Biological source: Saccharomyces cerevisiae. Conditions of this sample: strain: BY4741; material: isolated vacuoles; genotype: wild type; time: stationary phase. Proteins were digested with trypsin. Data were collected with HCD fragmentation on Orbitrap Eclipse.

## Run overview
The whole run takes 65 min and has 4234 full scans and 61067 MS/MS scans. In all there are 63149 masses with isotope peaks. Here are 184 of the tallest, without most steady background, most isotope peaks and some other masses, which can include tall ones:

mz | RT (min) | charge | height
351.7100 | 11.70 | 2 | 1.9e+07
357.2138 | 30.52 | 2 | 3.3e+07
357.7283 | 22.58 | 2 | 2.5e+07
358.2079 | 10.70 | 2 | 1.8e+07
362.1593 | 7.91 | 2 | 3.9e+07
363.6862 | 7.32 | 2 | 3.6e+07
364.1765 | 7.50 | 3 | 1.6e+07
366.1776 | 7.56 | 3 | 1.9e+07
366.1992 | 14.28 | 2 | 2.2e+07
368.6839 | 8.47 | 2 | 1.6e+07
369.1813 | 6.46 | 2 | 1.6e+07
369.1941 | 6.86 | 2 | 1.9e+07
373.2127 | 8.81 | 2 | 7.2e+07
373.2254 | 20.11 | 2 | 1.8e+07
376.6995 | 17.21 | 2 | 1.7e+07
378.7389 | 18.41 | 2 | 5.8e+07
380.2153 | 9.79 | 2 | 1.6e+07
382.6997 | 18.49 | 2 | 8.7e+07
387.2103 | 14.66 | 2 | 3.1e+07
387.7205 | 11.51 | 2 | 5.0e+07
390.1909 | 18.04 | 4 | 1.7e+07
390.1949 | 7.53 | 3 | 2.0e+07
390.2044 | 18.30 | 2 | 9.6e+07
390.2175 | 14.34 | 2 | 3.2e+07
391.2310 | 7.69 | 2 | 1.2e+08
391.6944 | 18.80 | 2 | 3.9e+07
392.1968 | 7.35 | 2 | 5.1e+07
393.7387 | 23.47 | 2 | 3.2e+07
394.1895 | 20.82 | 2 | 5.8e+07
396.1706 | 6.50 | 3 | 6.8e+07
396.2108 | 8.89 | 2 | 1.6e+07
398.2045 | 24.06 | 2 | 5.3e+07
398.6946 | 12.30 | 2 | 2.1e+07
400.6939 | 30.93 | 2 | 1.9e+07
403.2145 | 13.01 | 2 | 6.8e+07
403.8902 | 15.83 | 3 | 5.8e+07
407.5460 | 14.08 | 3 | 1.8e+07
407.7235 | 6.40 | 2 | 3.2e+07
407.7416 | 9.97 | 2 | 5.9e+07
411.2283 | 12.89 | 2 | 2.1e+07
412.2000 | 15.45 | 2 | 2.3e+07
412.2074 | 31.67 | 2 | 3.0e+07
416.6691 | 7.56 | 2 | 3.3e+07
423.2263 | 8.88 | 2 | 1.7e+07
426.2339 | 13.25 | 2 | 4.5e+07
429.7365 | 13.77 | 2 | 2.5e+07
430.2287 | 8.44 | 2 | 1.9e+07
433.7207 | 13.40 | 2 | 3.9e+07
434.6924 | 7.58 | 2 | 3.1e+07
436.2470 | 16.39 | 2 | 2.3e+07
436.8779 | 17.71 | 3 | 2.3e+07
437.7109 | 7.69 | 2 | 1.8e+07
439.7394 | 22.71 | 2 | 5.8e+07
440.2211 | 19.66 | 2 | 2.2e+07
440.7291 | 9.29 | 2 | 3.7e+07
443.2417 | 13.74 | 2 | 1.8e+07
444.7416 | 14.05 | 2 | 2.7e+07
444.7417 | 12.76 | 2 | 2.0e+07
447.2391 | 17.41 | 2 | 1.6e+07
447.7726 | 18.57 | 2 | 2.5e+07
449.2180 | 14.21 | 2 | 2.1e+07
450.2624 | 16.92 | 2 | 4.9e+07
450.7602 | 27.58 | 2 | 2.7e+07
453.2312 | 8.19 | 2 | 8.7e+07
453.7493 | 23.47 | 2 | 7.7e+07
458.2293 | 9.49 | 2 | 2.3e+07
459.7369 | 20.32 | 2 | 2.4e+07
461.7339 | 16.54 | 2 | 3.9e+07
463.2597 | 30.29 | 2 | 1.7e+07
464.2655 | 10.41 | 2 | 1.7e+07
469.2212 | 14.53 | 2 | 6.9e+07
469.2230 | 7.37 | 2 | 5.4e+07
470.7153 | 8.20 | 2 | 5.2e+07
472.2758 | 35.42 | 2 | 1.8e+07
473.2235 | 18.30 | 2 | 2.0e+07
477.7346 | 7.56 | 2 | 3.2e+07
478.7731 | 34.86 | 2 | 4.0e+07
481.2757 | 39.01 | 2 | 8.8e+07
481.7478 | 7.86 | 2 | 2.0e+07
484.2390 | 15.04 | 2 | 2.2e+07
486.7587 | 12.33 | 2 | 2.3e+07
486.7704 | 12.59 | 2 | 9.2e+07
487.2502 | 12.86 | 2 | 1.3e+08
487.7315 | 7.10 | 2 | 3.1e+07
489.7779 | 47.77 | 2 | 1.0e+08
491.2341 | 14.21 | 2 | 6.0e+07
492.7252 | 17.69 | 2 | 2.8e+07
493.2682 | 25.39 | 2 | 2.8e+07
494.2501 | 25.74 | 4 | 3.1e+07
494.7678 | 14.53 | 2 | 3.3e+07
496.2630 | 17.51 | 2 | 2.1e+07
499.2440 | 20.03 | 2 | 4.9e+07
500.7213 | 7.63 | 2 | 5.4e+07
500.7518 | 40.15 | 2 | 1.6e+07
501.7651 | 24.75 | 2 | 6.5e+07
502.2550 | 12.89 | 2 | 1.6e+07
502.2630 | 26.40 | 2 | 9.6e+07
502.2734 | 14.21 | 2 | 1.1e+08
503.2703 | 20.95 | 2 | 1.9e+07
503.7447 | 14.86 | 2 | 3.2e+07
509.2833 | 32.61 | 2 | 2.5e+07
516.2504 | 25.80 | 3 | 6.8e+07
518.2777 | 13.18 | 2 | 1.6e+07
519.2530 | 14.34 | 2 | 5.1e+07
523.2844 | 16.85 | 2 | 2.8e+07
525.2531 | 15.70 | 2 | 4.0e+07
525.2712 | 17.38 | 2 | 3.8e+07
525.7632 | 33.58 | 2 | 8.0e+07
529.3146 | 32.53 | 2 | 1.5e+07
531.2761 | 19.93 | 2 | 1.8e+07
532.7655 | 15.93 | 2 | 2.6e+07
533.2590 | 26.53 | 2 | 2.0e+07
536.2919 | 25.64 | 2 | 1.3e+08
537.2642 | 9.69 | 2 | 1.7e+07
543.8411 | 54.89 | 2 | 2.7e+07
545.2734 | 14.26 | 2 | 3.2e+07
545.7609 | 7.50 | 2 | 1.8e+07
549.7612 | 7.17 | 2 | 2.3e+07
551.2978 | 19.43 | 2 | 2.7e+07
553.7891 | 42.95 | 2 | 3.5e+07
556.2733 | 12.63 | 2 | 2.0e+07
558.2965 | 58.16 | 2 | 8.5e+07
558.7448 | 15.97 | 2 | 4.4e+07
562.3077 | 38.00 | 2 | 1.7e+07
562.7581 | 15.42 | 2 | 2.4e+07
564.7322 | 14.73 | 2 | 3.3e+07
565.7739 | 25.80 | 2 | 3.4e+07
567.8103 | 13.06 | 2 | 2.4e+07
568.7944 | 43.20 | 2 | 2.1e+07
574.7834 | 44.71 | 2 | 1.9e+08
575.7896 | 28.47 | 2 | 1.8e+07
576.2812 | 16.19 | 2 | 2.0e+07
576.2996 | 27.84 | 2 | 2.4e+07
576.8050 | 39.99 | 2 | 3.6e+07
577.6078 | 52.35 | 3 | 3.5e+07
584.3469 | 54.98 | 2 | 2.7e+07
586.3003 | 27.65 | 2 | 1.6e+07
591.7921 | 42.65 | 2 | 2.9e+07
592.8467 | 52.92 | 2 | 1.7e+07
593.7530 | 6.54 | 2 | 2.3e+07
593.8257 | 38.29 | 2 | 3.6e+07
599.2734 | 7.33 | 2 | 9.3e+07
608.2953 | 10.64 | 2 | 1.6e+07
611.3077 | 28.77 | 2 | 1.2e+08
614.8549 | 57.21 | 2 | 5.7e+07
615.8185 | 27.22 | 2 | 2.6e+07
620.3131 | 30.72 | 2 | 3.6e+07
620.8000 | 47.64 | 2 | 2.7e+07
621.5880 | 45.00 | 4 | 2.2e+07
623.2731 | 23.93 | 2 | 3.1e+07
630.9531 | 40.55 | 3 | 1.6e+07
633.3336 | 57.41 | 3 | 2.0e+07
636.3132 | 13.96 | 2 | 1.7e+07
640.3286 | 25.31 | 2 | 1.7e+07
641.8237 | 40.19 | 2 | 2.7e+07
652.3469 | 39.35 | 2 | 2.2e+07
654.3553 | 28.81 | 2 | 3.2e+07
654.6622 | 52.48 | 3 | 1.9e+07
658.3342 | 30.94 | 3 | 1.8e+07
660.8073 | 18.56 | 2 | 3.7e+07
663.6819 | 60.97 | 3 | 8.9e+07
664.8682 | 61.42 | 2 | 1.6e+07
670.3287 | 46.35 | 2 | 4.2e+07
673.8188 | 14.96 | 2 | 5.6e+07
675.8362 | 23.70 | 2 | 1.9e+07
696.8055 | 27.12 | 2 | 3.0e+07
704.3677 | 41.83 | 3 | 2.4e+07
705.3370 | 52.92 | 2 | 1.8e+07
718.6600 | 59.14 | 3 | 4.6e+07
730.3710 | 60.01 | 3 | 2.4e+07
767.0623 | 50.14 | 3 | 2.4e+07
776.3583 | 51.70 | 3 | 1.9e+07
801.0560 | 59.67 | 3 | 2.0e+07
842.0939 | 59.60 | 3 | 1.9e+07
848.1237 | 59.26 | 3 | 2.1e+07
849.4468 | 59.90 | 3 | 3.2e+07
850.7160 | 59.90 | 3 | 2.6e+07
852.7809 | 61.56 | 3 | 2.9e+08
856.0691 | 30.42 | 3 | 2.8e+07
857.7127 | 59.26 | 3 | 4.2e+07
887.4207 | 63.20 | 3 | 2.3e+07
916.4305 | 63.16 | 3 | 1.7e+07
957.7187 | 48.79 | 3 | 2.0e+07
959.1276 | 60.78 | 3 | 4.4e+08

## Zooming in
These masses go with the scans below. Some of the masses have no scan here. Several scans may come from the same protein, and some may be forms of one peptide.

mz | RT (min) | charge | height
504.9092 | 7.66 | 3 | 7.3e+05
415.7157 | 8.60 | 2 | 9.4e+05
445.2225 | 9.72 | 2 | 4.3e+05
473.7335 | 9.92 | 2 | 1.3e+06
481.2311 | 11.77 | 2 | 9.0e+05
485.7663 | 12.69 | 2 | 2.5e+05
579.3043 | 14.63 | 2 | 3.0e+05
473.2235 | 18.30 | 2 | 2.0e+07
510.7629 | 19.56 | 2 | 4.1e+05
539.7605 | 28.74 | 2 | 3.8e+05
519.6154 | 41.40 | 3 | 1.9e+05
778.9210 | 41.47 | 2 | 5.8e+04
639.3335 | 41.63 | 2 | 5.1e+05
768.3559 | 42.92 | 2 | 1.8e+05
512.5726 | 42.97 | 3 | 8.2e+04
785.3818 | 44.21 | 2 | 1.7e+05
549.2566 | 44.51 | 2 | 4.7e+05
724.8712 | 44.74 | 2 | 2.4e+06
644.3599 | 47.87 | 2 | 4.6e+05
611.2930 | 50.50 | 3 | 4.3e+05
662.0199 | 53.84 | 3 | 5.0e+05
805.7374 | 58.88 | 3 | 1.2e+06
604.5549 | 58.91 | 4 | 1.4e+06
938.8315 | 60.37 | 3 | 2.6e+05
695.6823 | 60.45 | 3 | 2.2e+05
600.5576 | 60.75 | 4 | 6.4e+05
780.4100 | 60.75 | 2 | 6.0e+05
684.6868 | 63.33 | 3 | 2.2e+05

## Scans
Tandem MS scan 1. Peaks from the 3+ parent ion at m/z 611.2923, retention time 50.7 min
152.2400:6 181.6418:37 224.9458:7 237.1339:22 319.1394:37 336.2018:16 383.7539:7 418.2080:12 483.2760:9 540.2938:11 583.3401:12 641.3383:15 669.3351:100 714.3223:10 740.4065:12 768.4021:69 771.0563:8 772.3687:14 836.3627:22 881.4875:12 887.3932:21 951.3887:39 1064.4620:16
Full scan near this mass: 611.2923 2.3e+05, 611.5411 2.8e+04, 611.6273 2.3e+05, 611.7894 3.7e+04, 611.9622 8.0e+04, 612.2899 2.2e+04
Possible identities:
1) HVVFGEVLDGM(+15.99)DVVHY - almost certain, 99%
Assignments:
237.1339	b2
319.1394	y2
336.2018	b3
418.2080	y3
483.2760	b4
540.2938	b5
641.3383	a6
669.3351	b6
740.4065	a7
768.4021	b7
836.3627	y7
881.4875	b8
887.3932	y8-CH4SO
951.3887	y8
1064.4620	y9

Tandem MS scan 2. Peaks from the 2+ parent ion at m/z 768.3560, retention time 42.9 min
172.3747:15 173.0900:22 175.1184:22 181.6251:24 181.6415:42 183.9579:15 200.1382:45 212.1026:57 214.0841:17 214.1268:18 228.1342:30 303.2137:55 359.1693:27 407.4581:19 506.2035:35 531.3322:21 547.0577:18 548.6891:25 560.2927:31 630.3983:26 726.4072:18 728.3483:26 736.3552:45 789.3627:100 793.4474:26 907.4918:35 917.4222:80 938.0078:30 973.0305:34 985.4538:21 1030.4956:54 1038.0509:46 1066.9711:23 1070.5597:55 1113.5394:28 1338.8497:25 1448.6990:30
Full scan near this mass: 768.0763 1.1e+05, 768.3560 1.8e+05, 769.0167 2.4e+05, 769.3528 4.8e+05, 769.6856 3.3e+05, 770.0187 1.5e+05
Possible identities:
1) PNFM(+15.99)IQGGDFTHR - almost certain, 99%
Assignments:
175.1184	y1
212.1026	b2
359.1693	b3
506.2035	b4
560.2927	y4
736.3552	prec-CH4SO++
789.3627	y7
917.4222	y8
1030.4956	y9
1113.5394	y10-CH4SO

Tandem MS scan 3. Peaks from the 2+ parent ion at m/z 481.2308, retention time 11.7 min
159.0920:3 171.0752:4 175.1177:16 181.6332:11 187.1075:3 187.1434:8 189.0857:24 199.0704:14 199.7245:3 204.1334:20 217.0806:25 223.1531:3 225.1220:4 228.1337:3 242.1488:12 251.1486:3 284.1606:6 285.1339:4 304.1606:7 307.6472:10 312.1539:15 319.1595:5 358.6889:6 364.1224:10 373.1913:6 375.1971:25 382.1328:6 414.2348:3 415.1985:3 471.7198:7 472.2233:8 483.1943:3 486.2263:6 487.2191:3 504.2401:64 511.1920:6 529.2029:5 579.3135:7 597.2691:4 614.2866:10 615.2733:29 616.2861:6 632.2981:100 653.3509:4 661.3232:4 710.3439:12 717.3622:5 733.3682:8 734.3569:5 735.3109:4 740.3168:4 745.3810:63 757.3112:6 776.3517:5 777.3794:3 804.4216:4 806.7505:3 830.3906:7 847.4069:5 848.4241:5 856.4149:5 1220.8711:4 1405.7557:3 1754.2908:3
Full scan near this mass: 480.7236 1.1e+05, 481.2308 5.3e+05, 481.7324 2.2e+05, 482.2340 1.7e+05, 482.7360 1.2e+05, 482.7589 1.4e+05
Possible identities:
1) DTLQEAER - almost certain, 99%
Assignments:
175.1177	y1
189.0857	a2
199.0704	b2-H2O
217.0806	b2
242.1488	internal LQ
304.1606	y2
307.6472	y5-H2O++
312.1539	b3-H2O
373.1913	y6++
375.1971	y3
472.2233	prec-H2O++
486.2263	y4-H2O
504.2401	y4
614.2866	y5-H2O
615.2733	y5-NH3
632.2981	y5
745.3810	y6
Further peaks fit a co-eluting peptide: EDHFIDGK (2+, m/z 480.72): y2 204.1334, y3 319.1595, b3 382.1328, b4 529.2029, y5 579.3135, b6 757.3112

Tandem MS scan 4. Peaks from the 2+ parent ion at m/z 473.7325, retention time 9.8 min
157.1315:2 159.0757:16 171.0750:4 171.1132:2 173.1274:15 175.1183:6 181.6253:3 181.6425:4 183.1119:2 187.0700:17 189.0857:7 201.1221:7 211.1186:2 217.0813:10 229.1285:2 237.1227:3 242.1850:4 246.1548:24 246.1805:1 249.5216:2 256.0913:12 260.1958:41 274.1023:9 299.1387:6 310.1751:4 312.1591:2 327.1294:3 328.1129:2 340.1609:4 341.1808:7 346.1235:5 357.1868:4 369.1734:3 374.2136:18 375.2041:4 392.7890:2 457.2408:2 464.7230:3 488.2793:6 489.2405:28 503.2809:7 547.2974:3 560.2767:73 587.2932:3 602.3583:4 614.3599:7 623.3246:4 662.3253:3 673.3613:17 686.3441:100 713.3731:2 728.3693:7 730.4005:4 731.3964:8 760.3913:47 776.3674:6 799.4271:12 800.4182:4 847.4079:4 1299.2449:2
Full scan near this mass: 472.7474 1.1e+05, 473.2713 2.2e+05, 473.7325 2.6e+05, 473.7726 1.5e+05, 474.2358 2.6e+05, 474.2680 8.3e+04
Possible identities:
1) GESLADQAR - almost certain, 99%
Assignments:
159.0757	a2
173.1274	internal SL-CO
175.1183	y1
183.1119	internal SL-H2O
187.0700	b2
189.0857	internal ES-CO
201.1221	internal SL
217.0813	internal ES
229.1285	y2-NH3
246.1548	y2
256.0913	b3-H2O
274.1023	b3
357.1868	y3-NH3
369.1734	b4-H2O
374.2136	y3
464.7230	prec-H2O++
489.2405	y4
560.2767	y5
673.3613	y6
760.3913	y7

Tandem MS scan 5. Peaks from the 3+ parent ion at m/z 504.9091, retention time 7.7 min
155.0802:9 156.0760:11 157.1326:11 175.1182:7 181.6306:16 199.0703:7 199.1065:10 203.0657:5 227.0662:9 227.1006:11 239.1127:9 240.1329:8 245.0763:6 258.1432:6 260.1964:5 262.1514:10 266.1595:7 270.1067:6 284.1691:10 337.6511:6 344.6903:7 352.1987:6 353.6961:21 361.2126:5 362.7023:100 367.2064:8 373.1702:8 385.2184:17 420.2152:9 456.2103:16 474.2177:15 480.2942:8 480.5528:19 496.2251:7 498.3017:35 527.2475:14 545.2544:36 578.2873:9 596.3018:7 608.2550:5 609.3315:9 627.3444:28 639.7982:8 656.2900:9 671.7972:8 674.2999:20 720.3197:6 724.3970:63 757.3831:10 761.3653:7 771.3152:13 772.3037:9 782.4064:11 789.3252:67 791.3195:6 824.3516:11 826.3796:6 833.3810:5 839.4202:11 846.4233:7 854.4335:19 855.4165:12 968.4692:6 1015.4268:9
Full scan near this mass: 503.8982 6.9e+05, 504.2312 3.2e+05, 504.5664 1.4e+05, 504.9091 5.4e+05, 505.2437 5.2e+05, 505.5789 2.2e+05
Possible identities:
1) KEDTAEDPEITHK - almost certain, 99%
Assignments:
199.1065	internal PE-CO
227.0662	internal ED-H2O
227.1006	internal PE
239.1127	internal TH
240.1329	b2-H2O
245.0763	internal ED
258.1432	b2
266.1595	y2-H2O
284.1691	y2
337.6511	b6++
352.1987	internal ITH
353.6961	y6-H2O++
362.7023	y6++
367.2064	y3-H2O
373.1702	b3
385.2184	y3
420.2152	y7++
456.2103	b4-H2O
474.2177	b4
480.2942	y4-H2O
498.3017	y4
527.2475	b5-H2O
545.2544	b5
578.2873	internal PEITH
609.3315	y5-H2O
627.3444	y5
656.2900	b6-H2O
674.2999	b6
724.3970	y6
771.3152	b7-H2O
772.3037	b7-NH3
789.3252	b7
839.4202	y7
968.4692	y8
1015.4268	b9

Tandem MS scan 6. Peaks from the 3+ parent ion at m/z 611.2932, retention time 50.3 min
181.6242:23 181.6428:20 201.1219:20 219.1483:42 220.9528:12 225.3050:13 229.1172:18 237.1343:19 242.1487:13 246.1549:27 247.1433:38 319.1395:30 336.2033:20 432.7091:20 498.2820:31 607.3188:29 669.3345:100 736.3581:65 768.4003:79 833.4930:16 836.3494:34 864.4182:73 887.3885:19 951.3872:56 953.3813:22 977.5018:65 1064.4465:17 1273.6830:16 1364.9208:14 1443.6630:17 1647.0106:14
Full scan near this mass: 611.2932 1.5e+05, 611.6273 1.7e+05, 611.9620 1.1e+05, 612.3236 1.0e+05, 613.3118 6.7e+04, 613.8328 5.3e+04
Same precursor as scan 1 and at about the same time. Recurring here: that scan's b2, b3, b6, b7, y2 and y8.
Possible identities:
1) HVVFGEVLDGM(+15.99)DVVHY - highly likely, 90%
Assignments:
237.1343	b2
319.1395	y2
336.2033	b3
669.3345	b6
768.4003	b7
887.3885	y8-CH4SO
951.3872	y8

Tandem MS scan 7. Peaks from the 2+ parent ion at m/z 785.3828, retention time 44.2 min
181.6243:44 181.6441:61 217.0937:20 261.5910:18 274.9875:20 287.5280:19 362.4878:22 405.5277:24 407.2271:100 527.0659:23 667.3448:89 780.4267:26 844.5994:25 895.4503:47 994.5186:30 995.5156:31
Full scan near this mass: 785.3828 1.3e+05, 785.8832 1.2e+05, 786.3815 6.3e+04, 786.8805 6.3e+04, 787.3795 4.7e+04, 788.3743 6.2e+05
Possible identities:
1) FNGEQVDIPYPYK - highly likely, 90%
Assignments:
407.2271	y3
667.3448	y5
780.4267	y6
895.4503	y7
994.5186	y8
995.5156	y8 iso1

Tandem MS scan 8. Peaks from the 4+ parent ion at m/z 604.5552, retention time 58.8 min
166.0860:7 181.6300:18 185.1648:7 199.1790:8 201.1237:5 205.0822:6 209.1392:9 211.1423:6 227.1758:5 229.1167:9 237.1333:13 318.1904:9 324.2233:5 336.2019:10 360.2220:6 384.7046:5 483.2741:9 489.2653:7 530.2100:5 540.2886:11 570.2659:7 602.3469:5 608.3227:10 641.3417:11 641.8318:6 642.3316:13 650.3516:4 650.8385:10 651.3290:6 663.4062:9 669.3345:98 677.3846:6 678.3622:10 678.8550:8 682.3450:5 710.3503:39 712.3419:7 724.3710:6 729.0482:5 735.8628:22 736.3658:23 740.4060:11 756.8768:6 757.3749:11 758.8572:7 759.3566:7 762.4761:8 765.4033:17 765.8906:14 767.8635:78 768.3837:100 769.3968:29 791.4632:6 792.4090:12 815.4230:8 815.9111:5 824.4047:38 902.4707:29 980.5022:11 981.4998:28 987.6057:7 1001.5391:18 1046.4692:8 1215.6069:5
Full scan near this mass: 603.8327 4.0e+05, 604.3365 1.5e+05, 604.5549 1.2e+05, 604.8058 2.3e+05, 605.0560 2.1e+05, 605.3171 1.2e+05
Against scan 6, this peptide measures about 583.33 Da heavier. Recurring here: that scan's b2, b3 and b6. Moved by the same mass: that scan's y2 to 902.4707 (y7 here).
Possible identities:
1) HVVFGEVLDGM(+15.99)DVVHYIENVK - almost certain, 99%
Assignments:
201.1237	internal EV-CO
209.1392	a2
229.1167	internal EV
237.1333	b2
318.1904	b3-H2O
336.2019	b3
360.2220	y3
384.7046	b7++
483.2741	b4
489.2653	y4
540.2886	b5
602.3469	y5
608.3227	y10++
641.3417	a6
651.3290	b6-H2O
669.3345	b6
710.3503	y12++
735.8628	y13-CH4SO++
736.3658	y13-CH4SO++ iso1
757.3749	b14++
758.8572	y13-H2O++
759.3566	y13-NH3++
765.4033	y6
767.8635	y13++
792.4090	y14-CH4SO++
824.4047	y14++
902.4707	y7
1001.5391	y8

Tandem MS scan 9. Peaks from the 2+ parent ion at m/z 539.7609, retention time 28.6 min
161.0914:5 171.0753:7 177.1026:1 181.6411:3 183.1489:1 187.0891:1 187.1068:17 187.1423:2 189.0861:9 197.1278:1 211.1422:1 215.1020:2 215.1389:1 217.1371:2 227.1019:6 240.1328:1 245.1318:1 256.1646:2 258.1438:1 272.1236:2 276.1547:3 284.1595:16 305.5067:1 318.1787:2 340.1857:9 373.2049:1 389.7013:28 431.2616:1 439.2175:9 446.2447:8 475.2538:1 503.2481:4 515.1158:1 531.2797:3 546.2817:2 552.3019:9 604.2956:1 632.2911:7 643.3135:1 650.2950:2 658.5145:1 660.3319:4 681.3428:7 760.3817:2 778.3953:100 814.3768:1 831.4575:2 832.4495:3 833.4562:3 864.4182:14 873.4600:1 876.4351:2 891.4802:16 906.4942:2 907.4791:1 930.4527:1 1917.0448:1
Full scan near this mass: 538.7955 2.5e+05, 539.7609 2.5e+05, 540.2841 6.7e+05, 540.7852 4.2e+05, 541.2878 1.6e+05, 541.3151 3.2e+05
Possible identities:
1) DVGFNDLNGK - highly likely, 90%
Assignments:
187.1068	a2
215.1020	b2
272.1236	b3
318.1787	y3
431.2616	y4
546.2817	y5
643.3135	y6-NH3
660.3319	y6
864.4182	y8

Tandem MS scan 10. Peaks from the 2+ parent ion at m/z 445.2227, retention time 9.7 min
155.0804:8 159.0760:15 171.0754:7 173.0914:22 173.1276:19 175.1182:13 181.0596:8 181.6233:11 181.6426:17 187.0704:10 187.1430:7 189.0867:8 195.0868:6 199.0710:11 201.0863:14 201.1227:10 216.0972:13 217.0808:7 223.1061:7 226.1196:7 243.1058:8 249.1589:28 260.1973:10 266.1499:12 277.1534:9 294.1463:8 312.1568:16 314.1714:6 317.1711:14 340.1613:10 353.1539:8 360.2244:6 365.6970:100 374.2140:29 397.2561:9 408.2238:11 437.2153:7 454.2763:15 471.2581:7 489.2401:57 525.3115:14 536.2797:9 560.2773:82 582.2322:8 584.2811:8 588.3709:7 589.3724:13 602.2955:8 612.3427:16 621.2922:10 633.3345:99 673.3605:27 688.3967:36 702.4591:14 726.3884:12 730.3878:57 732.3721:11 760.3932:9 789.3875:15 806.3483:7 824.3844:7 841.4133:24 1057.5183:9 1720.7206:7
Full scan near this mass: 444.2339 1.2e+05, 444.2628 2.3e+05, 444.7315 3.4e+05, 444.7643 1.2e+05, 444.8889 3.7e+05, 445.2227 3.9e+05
Compared with scan 4, this peptide measures about 57.02 Da lighter. Recurring here: scan 4's y1, y3, y4, y5, y6 and y7. Moved by the same mass: that scan's b3 to 217.0808 (b2 here).
Possible identities:
1) ESLADQAR - almost certain, 99%
Assignments:
175.1182	y1
189.0867	a2
199.0710	b2-H2O
217.0808	b2
312.1568	b3-H2O
374.2140	y3
489.2401	y4
560.2773	y5
673.3605	y6
760.3932	y7

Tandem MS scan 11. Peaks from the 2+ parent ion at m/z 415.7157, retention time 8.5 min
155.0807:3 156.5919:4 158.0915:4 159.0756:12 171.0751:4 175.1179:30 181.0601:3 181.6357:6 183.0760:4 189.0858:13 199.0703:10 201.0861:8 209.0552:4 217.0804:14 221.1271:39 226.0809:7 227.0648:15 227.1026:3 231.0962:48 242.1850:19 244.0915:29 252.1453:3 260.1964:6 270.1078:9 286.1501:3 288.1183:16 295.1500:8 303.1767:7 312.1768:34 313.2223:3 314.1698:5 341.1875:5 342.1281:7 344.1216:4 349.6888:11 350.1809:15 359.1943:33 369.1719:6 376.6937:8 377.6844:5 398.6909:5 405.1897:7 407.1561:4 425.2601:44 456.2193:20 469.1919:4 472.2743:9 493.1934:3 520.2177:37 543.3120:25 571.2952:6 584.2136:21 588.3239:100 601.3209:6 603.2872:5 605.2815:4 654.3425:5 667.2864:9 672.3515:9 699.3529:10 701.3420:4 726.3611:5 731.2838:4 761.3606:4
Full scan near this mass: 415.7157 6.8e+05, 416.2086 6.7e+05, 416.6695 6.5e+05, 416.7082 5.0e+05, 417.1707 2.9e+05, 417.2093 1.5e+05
Possible identities:
1) ASEALKPD - almost certain, 99%
Assignments:
159.0756	b2
231.0962	y2
270.1078	b3-H2O
288.1183	b3
313.2223	internal ALK
314.1698	internal EAL
359.1943	y3
472.2743	y4
543.3120	y5
654.3425	y6-H2O
672.3515	y6

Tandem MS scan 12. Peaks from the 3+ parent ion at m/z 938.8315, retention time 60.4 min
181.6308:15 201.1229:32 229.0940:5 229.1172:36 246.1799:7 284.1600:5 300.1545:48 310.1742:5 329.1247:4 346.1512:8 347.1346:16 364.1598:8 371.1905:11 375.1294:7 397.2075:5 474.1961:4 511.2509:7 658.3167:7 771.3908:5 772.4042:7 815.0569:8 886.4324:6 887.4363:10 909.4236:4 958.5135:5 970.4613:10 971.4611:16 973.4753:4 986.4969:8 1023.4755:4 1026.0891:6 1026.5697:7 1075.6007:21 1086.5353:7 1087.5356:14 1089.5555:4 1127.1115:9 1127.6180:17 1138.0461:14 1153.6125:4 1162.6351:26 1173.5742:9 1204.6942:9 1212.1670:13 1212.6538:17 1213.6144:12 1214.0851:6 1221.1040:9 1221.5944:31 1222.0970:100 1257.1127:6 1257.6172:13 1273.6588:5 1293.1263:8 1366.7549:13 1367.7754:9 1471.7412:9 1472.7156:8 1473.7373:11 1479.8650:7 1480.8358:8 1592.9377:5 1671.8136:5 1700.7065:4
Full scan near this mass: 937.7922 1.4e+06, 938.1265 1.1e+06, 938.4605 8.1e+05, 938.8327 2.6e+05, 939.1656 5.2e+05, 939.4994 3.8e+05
Possible identities:
1) GNGYVATTSEEILLYKPEIYDIVVK - highly likely, 90%
Assignments:
229.0940	b3
246.1799	y2
375.1294	b4-NH3
474.1961	b5-NH3
1026.0891	y17++
1075.6007	y9
1127.1115	y19++
1127.6180	y19++ iso1
1153.6125	y20-H2O++
1162.6351	y20++
1212.1670	y21++
1366.7549	y11
1479.8650	y12
1592.9377	y13

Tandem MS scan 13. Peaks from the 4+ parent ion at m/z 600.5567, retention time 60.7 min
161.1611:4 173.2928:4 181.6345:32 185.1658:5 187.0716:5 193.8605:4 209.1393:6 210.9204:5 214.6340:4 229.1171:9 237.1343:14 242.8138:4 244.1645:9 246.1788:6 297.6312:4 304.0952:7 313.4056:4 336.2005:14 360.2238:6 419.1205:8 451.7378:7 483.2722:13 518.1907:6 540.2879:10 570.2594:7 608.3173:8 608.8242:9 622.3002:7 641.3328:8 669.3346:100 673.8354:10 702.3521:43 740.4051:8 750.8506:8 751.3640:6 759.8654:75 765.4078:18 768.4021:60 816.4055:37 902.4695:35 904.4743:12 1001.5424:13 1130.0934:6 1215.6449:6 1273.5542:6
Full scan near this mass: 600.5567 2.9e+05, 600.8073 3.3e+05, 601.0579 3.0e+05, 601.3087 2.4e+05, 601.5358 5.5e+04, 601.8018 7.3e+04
Against scan 8, the neutral mass is about 15.99 Da lighter. The peaks in common include scan 8's b4, b5, b6, y3, y6, y7, y8 and y10++. Shifted by that mass, divided by the ion's charge: scan 8's y12++ to 702.3521, y13++ to 759.8654, y14++ to 816.4055.
Possible identities:
1) HVVFGEVLDGMDVVHYIENVK - almost certain, 99%
Assignments:
187.0716	internal GE
209.1393	a2
229.1171	internal EV
237.1343	b2
246.1788	y2
304.0952	internal DGM
336.2005	b3
360.2238	y3
419.1205	internal DGMD
451.7378	y7++
483.2722	b4
540.2879	b5
608.3173	y10++
608.8242	y10++ iso1
669.3346	b6
673.8354	y11++
702.3521	y12++
740.4051	a7
750.8506	y13-H2O++
751.3640	y13-NH3++
759.8654	y13++
765.4078	y6
768.4021	b7
816.4055	y14++
902.4695	y7
1001.5424	y8
1215.6449	y10

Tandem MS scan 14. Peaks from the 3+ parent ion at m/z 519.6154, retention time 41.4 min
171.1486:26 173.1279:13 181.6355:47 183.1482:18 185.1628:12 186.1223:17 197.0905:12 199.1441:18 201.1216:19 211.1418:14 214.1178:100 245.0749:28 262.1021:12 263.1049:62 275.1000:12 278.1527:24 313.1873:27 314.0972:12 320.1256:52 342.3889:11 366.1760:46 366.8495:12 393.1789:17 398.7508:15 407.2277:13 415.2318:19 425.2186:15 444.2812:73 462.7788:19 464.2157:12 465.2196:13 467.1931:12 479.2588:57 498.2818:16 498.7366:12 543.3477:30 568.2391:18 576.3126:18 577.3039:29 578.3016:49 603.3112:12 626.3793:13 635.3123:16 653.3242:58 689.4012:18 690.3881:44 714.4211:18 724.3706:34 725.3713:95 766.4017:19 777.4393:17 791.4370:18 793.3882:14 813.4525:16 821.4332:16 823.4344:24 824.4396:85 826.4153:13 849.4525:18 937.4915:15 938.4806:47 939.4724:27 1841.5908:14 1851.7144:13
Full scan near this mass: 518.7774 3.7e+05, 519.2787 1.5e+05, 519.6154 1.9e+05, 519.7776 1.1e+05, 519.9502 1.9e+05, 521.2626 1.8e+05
Possible identities:
1) SLHSIDLTM(+15.99)VPSIK - almost certain, 99%
Assignments:
173.1279	a2
201.1216	b2
407.2277	y11+++
425.2186	b4
444.2812	y4
498.2818	prec-CH4SO+++
498.7366	b9-H2O++
543.3477	y5
635.3123	b6-H2O
653.3242	b6
690.3881	y6
766.4017	b7
791.4370	y7
849.4525	b8-H2O

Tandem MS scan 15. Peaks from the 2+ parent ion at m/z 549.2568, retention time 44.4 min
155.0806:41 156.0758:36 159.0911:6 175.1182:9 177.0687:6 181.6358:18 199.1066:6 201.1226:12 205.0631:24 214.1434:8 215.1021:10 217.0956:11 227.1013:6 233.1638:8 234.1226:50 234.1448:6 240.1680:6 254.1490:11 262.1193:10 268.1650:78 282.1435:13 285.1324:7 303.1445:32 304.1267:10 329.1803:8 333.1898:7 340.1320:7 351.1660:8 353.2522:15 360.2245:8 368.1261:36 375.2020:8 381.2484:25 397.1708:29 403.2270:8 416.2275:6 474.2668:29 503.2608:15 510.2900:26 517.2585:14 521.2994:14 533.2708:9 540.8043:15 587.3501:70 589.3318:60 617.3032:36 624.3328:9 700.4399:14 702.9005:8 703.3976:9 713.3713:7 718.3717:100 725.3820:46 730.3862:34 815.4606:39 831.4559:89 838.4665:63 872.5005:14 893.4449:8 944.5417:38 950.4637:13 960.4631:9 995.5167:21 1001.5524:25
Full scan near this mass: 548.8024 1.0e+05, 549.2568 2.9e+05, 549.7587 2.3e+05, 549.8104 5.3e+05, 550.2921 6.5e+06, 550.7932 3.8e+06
Possible identities:
1) M(+15.99)GYLNSIFH - almost certain, 99%
Assignments:
156.0758	y1
177.0687	a2
205.0631	b2
285.1324	y2-H2O
303.1445	y2
304.1267	b3-CH4SO
340.1320	a3
368.1261	b3
416.2275	y3
503.2608	y4
517.2585	prec-CH4SO++
617.3032	y5
730.3862	y6
893.4449	y7
950.4637	y8

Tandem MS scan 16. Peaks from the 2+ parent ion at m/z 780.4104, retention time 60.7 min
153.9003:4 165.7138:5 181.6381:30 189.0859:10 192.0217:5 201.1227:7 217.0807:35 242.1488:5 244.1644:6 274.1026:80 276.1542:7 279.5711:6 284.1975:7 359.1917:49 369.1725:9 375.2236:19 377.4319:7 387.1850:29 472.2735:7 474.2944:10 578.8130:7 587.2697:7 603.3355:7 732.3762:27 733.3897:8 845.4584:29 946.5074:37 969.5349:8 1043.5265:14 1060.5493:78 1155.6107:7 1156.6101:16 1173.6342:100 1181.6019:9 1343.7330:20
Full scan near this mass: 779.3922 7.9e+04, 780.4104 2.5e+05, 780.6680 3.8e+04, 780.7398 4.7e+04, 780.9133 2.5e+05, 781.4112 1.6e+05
Possible identities:
1) SEGILNTIEEVVEK - almost certain, 99%
Assignments:
189.0859	a2
217.0807	b2
274.1026	b3
276.1542	y2
284.1975	internal GIL
359.1917	a4
369.1725	b4-H2O
375.2236	y3
387.1850	b4
474.2944	y4
578.8130	y10-NH3++
603.3355	y5
732.3762	y6
845.4584	y7
946.5074	y8
1043.5265	y9-NH3
1060.5493	y9
1155.6107	y10-H2O
1156.6101	y10-NH3
1173.6342	y10
1343.7330	y12

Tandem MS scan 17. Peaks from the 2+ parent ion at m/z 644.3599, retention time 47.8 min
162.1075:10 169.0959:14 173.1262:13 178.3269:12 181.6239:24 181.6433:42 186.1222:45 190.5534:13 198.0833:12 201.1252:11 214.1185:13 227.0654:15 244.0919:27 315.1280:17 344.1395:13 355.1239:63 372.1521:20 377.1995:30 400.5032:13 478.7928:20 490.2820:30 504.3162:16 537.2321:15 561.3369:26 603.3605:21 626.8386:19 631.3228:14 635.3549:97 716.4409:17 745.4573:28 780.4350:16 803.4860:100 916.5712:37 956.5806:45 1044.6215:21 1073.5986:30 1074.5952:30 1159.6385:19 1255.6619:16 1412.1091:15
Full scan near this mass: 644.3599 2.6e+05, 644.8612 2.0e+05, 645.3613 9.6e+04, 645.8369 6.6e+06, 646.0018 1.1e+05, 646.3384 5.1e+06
Possible identities:
1) QDQLSLLLTEK - almost certain, 99%
Assignments:
227.0654	b2-NH3
244.0919	b2
355.1239	b3-NH3
372.1521	b3
377.1995	y3
490.2820	y4
603.3605	y5
635.3549	prec-H2O++
716.4409	y6
780.4350	b7-H2O
803.4860	y7
916.5712	y8
1044.6215	y9
1159.6385	y10

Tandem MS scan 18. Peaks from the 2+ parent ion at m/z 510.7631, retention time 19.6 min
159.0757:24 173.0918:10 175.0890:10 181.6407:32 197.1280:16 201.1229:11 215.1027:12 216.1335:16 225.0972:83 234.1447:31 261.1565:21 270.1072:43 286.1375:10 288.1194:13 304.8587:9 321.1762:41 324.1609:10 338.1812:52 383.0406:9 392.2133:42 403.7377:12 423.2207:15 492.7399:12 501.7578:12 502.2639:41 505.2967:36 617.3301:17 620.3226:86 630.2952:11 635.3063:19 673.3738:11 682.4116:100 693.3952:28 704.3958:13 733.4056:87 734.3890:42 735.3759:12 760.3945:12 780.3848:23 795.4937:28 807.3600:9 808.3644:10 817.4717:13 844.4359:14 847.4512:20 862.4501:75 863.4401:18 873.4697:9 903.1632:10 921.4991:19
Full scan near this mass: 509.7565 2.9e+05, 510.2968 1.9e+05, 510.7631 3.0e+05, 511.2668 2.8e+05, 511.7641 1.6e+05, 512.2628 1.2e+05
Possible identities:
1) GTELDLASSK - almost certain, 99%
Assignments:
159.0757	b2
216.1335	y2-H2O
234.1447	y2
270.1072	b3-H2O
288.1194	b3
321.1762	y3
392.2133	y4
423.2207	y8-NH3++
501.7578	prec-H2O++
505.2967	y5
620.3226	y6
733.4056	y7
844.4359	y8-H2O
862.4501	y8

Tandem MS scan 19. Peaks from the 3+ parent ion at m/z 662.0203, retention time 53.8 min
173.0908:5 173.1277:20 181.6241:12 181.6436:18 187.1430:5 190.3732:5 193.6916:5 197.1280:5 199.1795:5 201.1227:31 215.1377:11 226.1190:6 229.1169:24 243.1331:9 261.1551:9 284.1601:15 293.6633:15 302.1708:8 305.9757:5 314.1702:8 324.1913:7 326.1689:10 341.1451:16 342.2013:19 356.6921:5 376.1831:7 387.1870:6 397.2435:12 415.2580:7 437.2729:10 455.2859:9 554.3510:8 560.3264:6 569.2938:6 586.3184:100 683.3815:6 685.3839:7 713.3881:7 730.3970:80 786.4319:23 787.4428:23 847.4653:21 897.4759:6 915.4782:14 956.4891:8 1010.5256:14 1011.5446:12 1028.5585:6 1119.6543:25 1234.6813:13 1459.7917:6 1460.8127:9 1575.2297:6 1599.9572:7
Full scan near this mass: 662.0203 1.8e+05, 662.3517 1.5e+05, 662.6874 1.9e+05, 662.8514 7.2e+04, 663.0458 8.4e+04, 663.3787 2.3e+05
Possible identities:
1) EVIIVESGELETVPLDNK - almost certain, 99%
Assignments:
197.1280	internal VP
201.1227	a2
215.1377	internal EL-CO
229.1169	b2
243.1331	internal EL
261.1551	y2
293.6633	y5++
324.1913	b3-H2O
326.1689	internal PLD
342.2013	b3
376.1831	y3
387.1870	internal SGEL
437.2729	b4-H2O
455.2859	b4
554.3510	b5
569.2938	y5-NH3
586.3184	y5
685.3839	y6
786.4319	y7
897.4759	y8-H2O
915.4782	y8
956.4891	b9
1011.5446	y9-NH3
1028.5585	y9

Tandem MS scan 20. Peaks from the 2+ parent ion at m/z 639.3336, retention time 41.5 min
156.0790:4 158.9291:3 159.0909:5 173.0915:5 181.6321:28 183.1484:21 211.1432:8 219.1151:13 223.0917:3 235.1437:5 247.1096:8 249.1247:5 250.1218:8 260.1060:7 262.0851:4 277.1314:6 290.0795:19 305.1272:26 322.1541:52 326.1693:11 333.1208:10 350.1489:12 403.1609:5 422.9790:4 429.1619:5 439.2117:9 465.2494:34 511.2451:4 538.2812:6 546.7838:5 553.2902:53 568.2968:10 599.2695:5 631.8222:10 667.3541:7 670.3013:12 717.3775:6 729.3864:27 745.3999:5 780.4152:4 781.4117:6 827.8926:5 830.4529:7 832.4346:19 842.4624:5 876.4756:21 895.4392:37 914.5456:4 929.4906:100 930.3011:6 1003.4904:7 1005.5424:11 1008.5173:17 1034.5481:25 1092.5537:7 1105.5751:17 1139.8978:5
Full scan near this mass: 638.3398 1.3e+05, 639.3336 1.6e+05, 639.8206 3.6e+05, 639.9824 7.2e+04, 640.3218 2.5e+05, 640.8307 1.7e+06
Possible identities:
1) ATPLDLEVYEK - almost certain, 99%
Assignments:
173.0915	b2
439.2117	y3
538.2812	y4
553.2902	y9++
780.4152	y6
895.4392	y7
1008.5173	y8
1105.5751	y9

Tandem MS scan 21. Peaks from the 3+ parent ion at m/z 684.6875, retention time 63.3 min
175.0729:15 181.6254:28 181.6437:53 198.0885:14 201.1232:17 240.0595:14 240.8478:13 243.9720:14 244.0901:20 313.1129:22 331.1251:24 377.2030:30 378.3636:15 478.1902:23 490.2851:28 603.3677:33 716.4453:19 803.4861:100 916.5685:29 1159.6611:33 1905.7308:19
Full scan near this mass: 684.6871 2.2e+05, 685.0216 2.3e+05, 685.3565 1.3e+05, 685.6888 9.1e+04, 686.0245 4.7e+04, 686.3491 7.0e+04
Compared with scan 17, the neutral mass is about 764.34 Da heavier. Shared peaks include scan 17's y3, y4, y5, y6, y7, y8 and y10.
Possible identities:
1) DSQFSSLQDQLSLLLTEK - almost certain, 99%
Assignments:
175.0729	a2
201.1232	internal SL
244.0901	internal QD
313.1129	b3-H2O
331.1251	b3
377.2030	y3
478.1902	b4
490.2851	y4
603.3677	y5
716.4453	y6
803.4861	y7
916.5685	y8
1159.6611	y10

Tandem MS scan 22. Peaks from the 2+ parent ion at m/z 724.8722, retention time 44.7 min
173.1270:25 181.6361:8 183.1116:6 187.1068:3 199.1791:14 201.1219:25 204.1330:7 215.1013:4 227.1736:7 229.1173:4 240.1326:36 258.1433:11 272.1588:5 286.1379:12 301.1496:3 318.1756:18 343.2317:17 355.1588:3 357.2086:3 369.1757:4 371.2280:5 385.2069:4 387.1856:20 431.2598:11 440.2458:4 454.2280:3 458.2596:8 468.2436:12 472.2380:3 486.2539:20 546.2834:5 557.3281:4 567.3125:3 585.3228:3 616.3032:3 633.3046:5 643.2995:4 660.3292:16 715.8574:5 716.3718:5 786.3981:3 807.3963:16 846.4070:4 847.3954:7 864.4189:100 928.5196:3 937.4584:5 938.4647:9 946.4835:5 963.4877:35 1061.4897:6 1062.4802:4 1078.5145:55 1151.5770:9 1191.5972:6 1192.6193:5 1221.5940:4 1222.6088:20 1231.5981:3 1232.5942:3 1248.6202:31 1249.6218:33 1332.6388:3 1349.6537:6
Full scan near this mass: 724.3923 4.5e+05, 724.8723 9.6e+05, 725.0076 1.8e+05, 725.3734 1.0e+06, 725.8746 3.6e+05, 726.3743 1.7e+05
Relative to scan 9, this peptide measures about 370.22 Da heavier. Shared peaks include scan 9's y3, y4, y5, y6 and y8. Shifted by that mass: scan 9's b2 to 585.3228 (b6 here).
Possible identities:
1) VTGLDVGFNDLNGK - almost certain, 99%
Assignments:
173.1270	a2
183.1116	b2-H2O
187.1068	y2-NH3
201.1219	b2
204.1330	y2
215.1013	internal DV
229.1173	internal LD
240.1326	b3-H2O
258.1433	b3
272.1588	internal TGL
286.1379	internal GLD
301.1496	y3-NH3
318.1756	y3
343.2317	a4
371.2280	b4
385.2069	internal GLDV
387.1856	internal TGLD
431.2598	y4
458.2596	a5
468.2436	b5-H2O
486.2539	b5
546.2834	y5
557.3281	a6
567.3125	b6-H2O
585.3228	b6
616.3032	y12-NH3++
643.2995	y6-NH3
660.3292	y6
715.8574	prec-H2O++
807.3963	y7
846.4070	y8-H2O
847.3954	y8-NH3
864.4189	y8
963.4877	y9
1061.4897	y10-NH3
1078.5145	y10
1191.5972	y11
1231.5981	y12-NH3
1232.5942	y12-NH3 iso1
1248.6202	y12
1249.6218	y12 iso1
1332.6388	y13-NH3
1349.6537	y13

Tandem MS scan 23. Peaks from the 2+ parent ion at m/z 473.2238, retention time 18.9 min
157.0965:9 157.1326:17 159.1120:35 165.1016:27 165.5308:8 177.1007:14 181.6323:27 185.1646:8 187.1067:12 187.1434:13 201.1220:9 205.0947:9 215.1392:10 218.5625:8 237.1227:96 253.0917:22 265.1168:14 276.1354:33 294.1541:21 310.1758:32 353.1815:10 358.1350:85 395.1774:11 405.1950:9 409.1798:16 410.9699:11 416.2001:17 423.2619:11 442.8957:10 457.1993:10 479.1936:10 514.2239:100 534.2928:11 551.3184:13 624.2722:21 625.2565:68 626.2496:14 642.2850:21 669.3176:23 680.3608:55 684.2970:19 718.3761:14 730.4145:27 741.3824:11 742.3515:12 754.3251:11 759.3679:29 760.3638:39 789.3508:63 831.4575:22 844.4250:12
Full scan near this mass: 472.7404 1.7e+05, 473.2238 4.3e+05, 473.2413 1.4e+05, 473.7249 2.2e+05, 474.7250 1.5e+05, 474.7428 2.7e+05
Possible identities:
1) GVFQGVHDS - almost certain, 99%
Assignments:
157.0965	b2
294.1541	internal GVH
358.1350	y3
395.1774	y7++
409.1798	internal GVHD
457.1993	y4
514.2239	y5
624.2722	y6-H2O
625.2565	y6-NH3
642.2850	y6
789.3508	y7

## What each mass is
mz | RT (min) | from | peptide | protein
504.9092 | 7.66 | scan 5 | KEDTAEDPEITHK | CPR5
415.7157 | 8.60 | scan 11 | ASEALKPD | HSP12
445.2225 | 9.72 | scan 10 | ESLADQAR | HSP12
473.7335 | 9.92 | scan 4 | GESLADQAR | HSP12
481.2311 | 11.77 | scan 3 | DTLQEAER | SEC66
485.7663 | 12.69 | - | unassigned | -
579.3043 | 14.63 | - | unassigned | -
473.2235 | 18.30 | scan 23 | GVFQGVHDS | HSP12
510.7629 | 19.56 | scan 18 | GTELDLASSK | MHP1
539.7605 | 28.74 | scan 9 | DVGFNDLNGK | MHP1
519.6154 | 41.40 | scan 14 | SLHSIDLTM(+15.99)VPSIK | MHP1
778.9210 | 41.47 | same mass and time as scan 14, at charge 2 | SLHSIDLTM(+15.99)VPSIK | MHP1
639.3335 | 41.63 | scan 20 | ATPLDLEVYEK | ANR2
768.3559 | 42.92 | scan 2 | PNFM(+15.99)IQGGDFTHR | CPR5
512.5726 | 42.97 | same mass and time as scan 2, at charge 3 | PNFM(+15.99)IQGGDFTHR | CPR5
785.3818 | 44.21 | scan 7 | FNGEQVDIPYPYK | ERG1
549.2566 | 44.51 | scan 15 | M(+15.99)GYLNSIFH | CPR5
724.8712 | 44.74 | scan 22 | VTGLDVGFNDLNGK | MHP1
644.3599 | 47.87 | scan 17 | QDQLSLLLTEK | MHP1
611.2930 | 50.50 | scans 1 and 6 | HVVFGEVLDGM(+15.99)DVVHY | CPR5
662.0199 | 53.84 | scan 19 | EVIIVESGELETVPLDNK | CPR5
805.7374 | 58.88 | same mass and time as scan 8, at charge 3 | HVVFGEVLDGM(+15.99)DVVHYIENVK | CPR5
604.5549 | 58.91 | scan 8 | HVVFGEVLDGM(+15.99)DVVHYIENVK | CPR5
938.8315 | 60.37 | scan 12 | GNGYVATTSEEILLYKPEIYDIVVK | ANR2
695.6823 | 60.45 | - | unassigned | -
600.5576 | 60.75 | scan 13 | HVVFGEVLDGMDVVHYIENVK | CPR5
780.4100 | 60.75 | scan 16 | SEGILNTIEEVVEK | TSC3
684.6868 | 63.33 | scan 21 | DSQFSSLQDQLSLLLTEK | MHP1

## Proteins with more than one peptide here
- Scans 1, 2, 5, 6, 8, 13, 15 and 19: 6 peptides of Peptidyl-prolyl cis-trans isomerase D (CPR5, P35176). These scans cover residues 23-35, 77-85, 89-101, 157-177 and 187-204 of its 225 residues.
- Scans 4, 10, 11 and 23: 4 peptides of 12 kDa heat shock protein (HSP12, P22943). These scans cover residues 13-20, 51-59 and 71-79 of its 109 residues.
- Scans 9, 14, 17, 18, 21 and 22: 6 peptides of MAP-homologous protein 1 (MHP1, P43638). These scans cover residues 751-764, 860-873, 994-1003 and 1057-1074 of its 1398 residues.
- Scans 12 and 20: 2 peptides of Uncharacterized protein ANR2 (ANR2, P36090). These scans cover residues 300-324 and 351-361 of its 516 residues.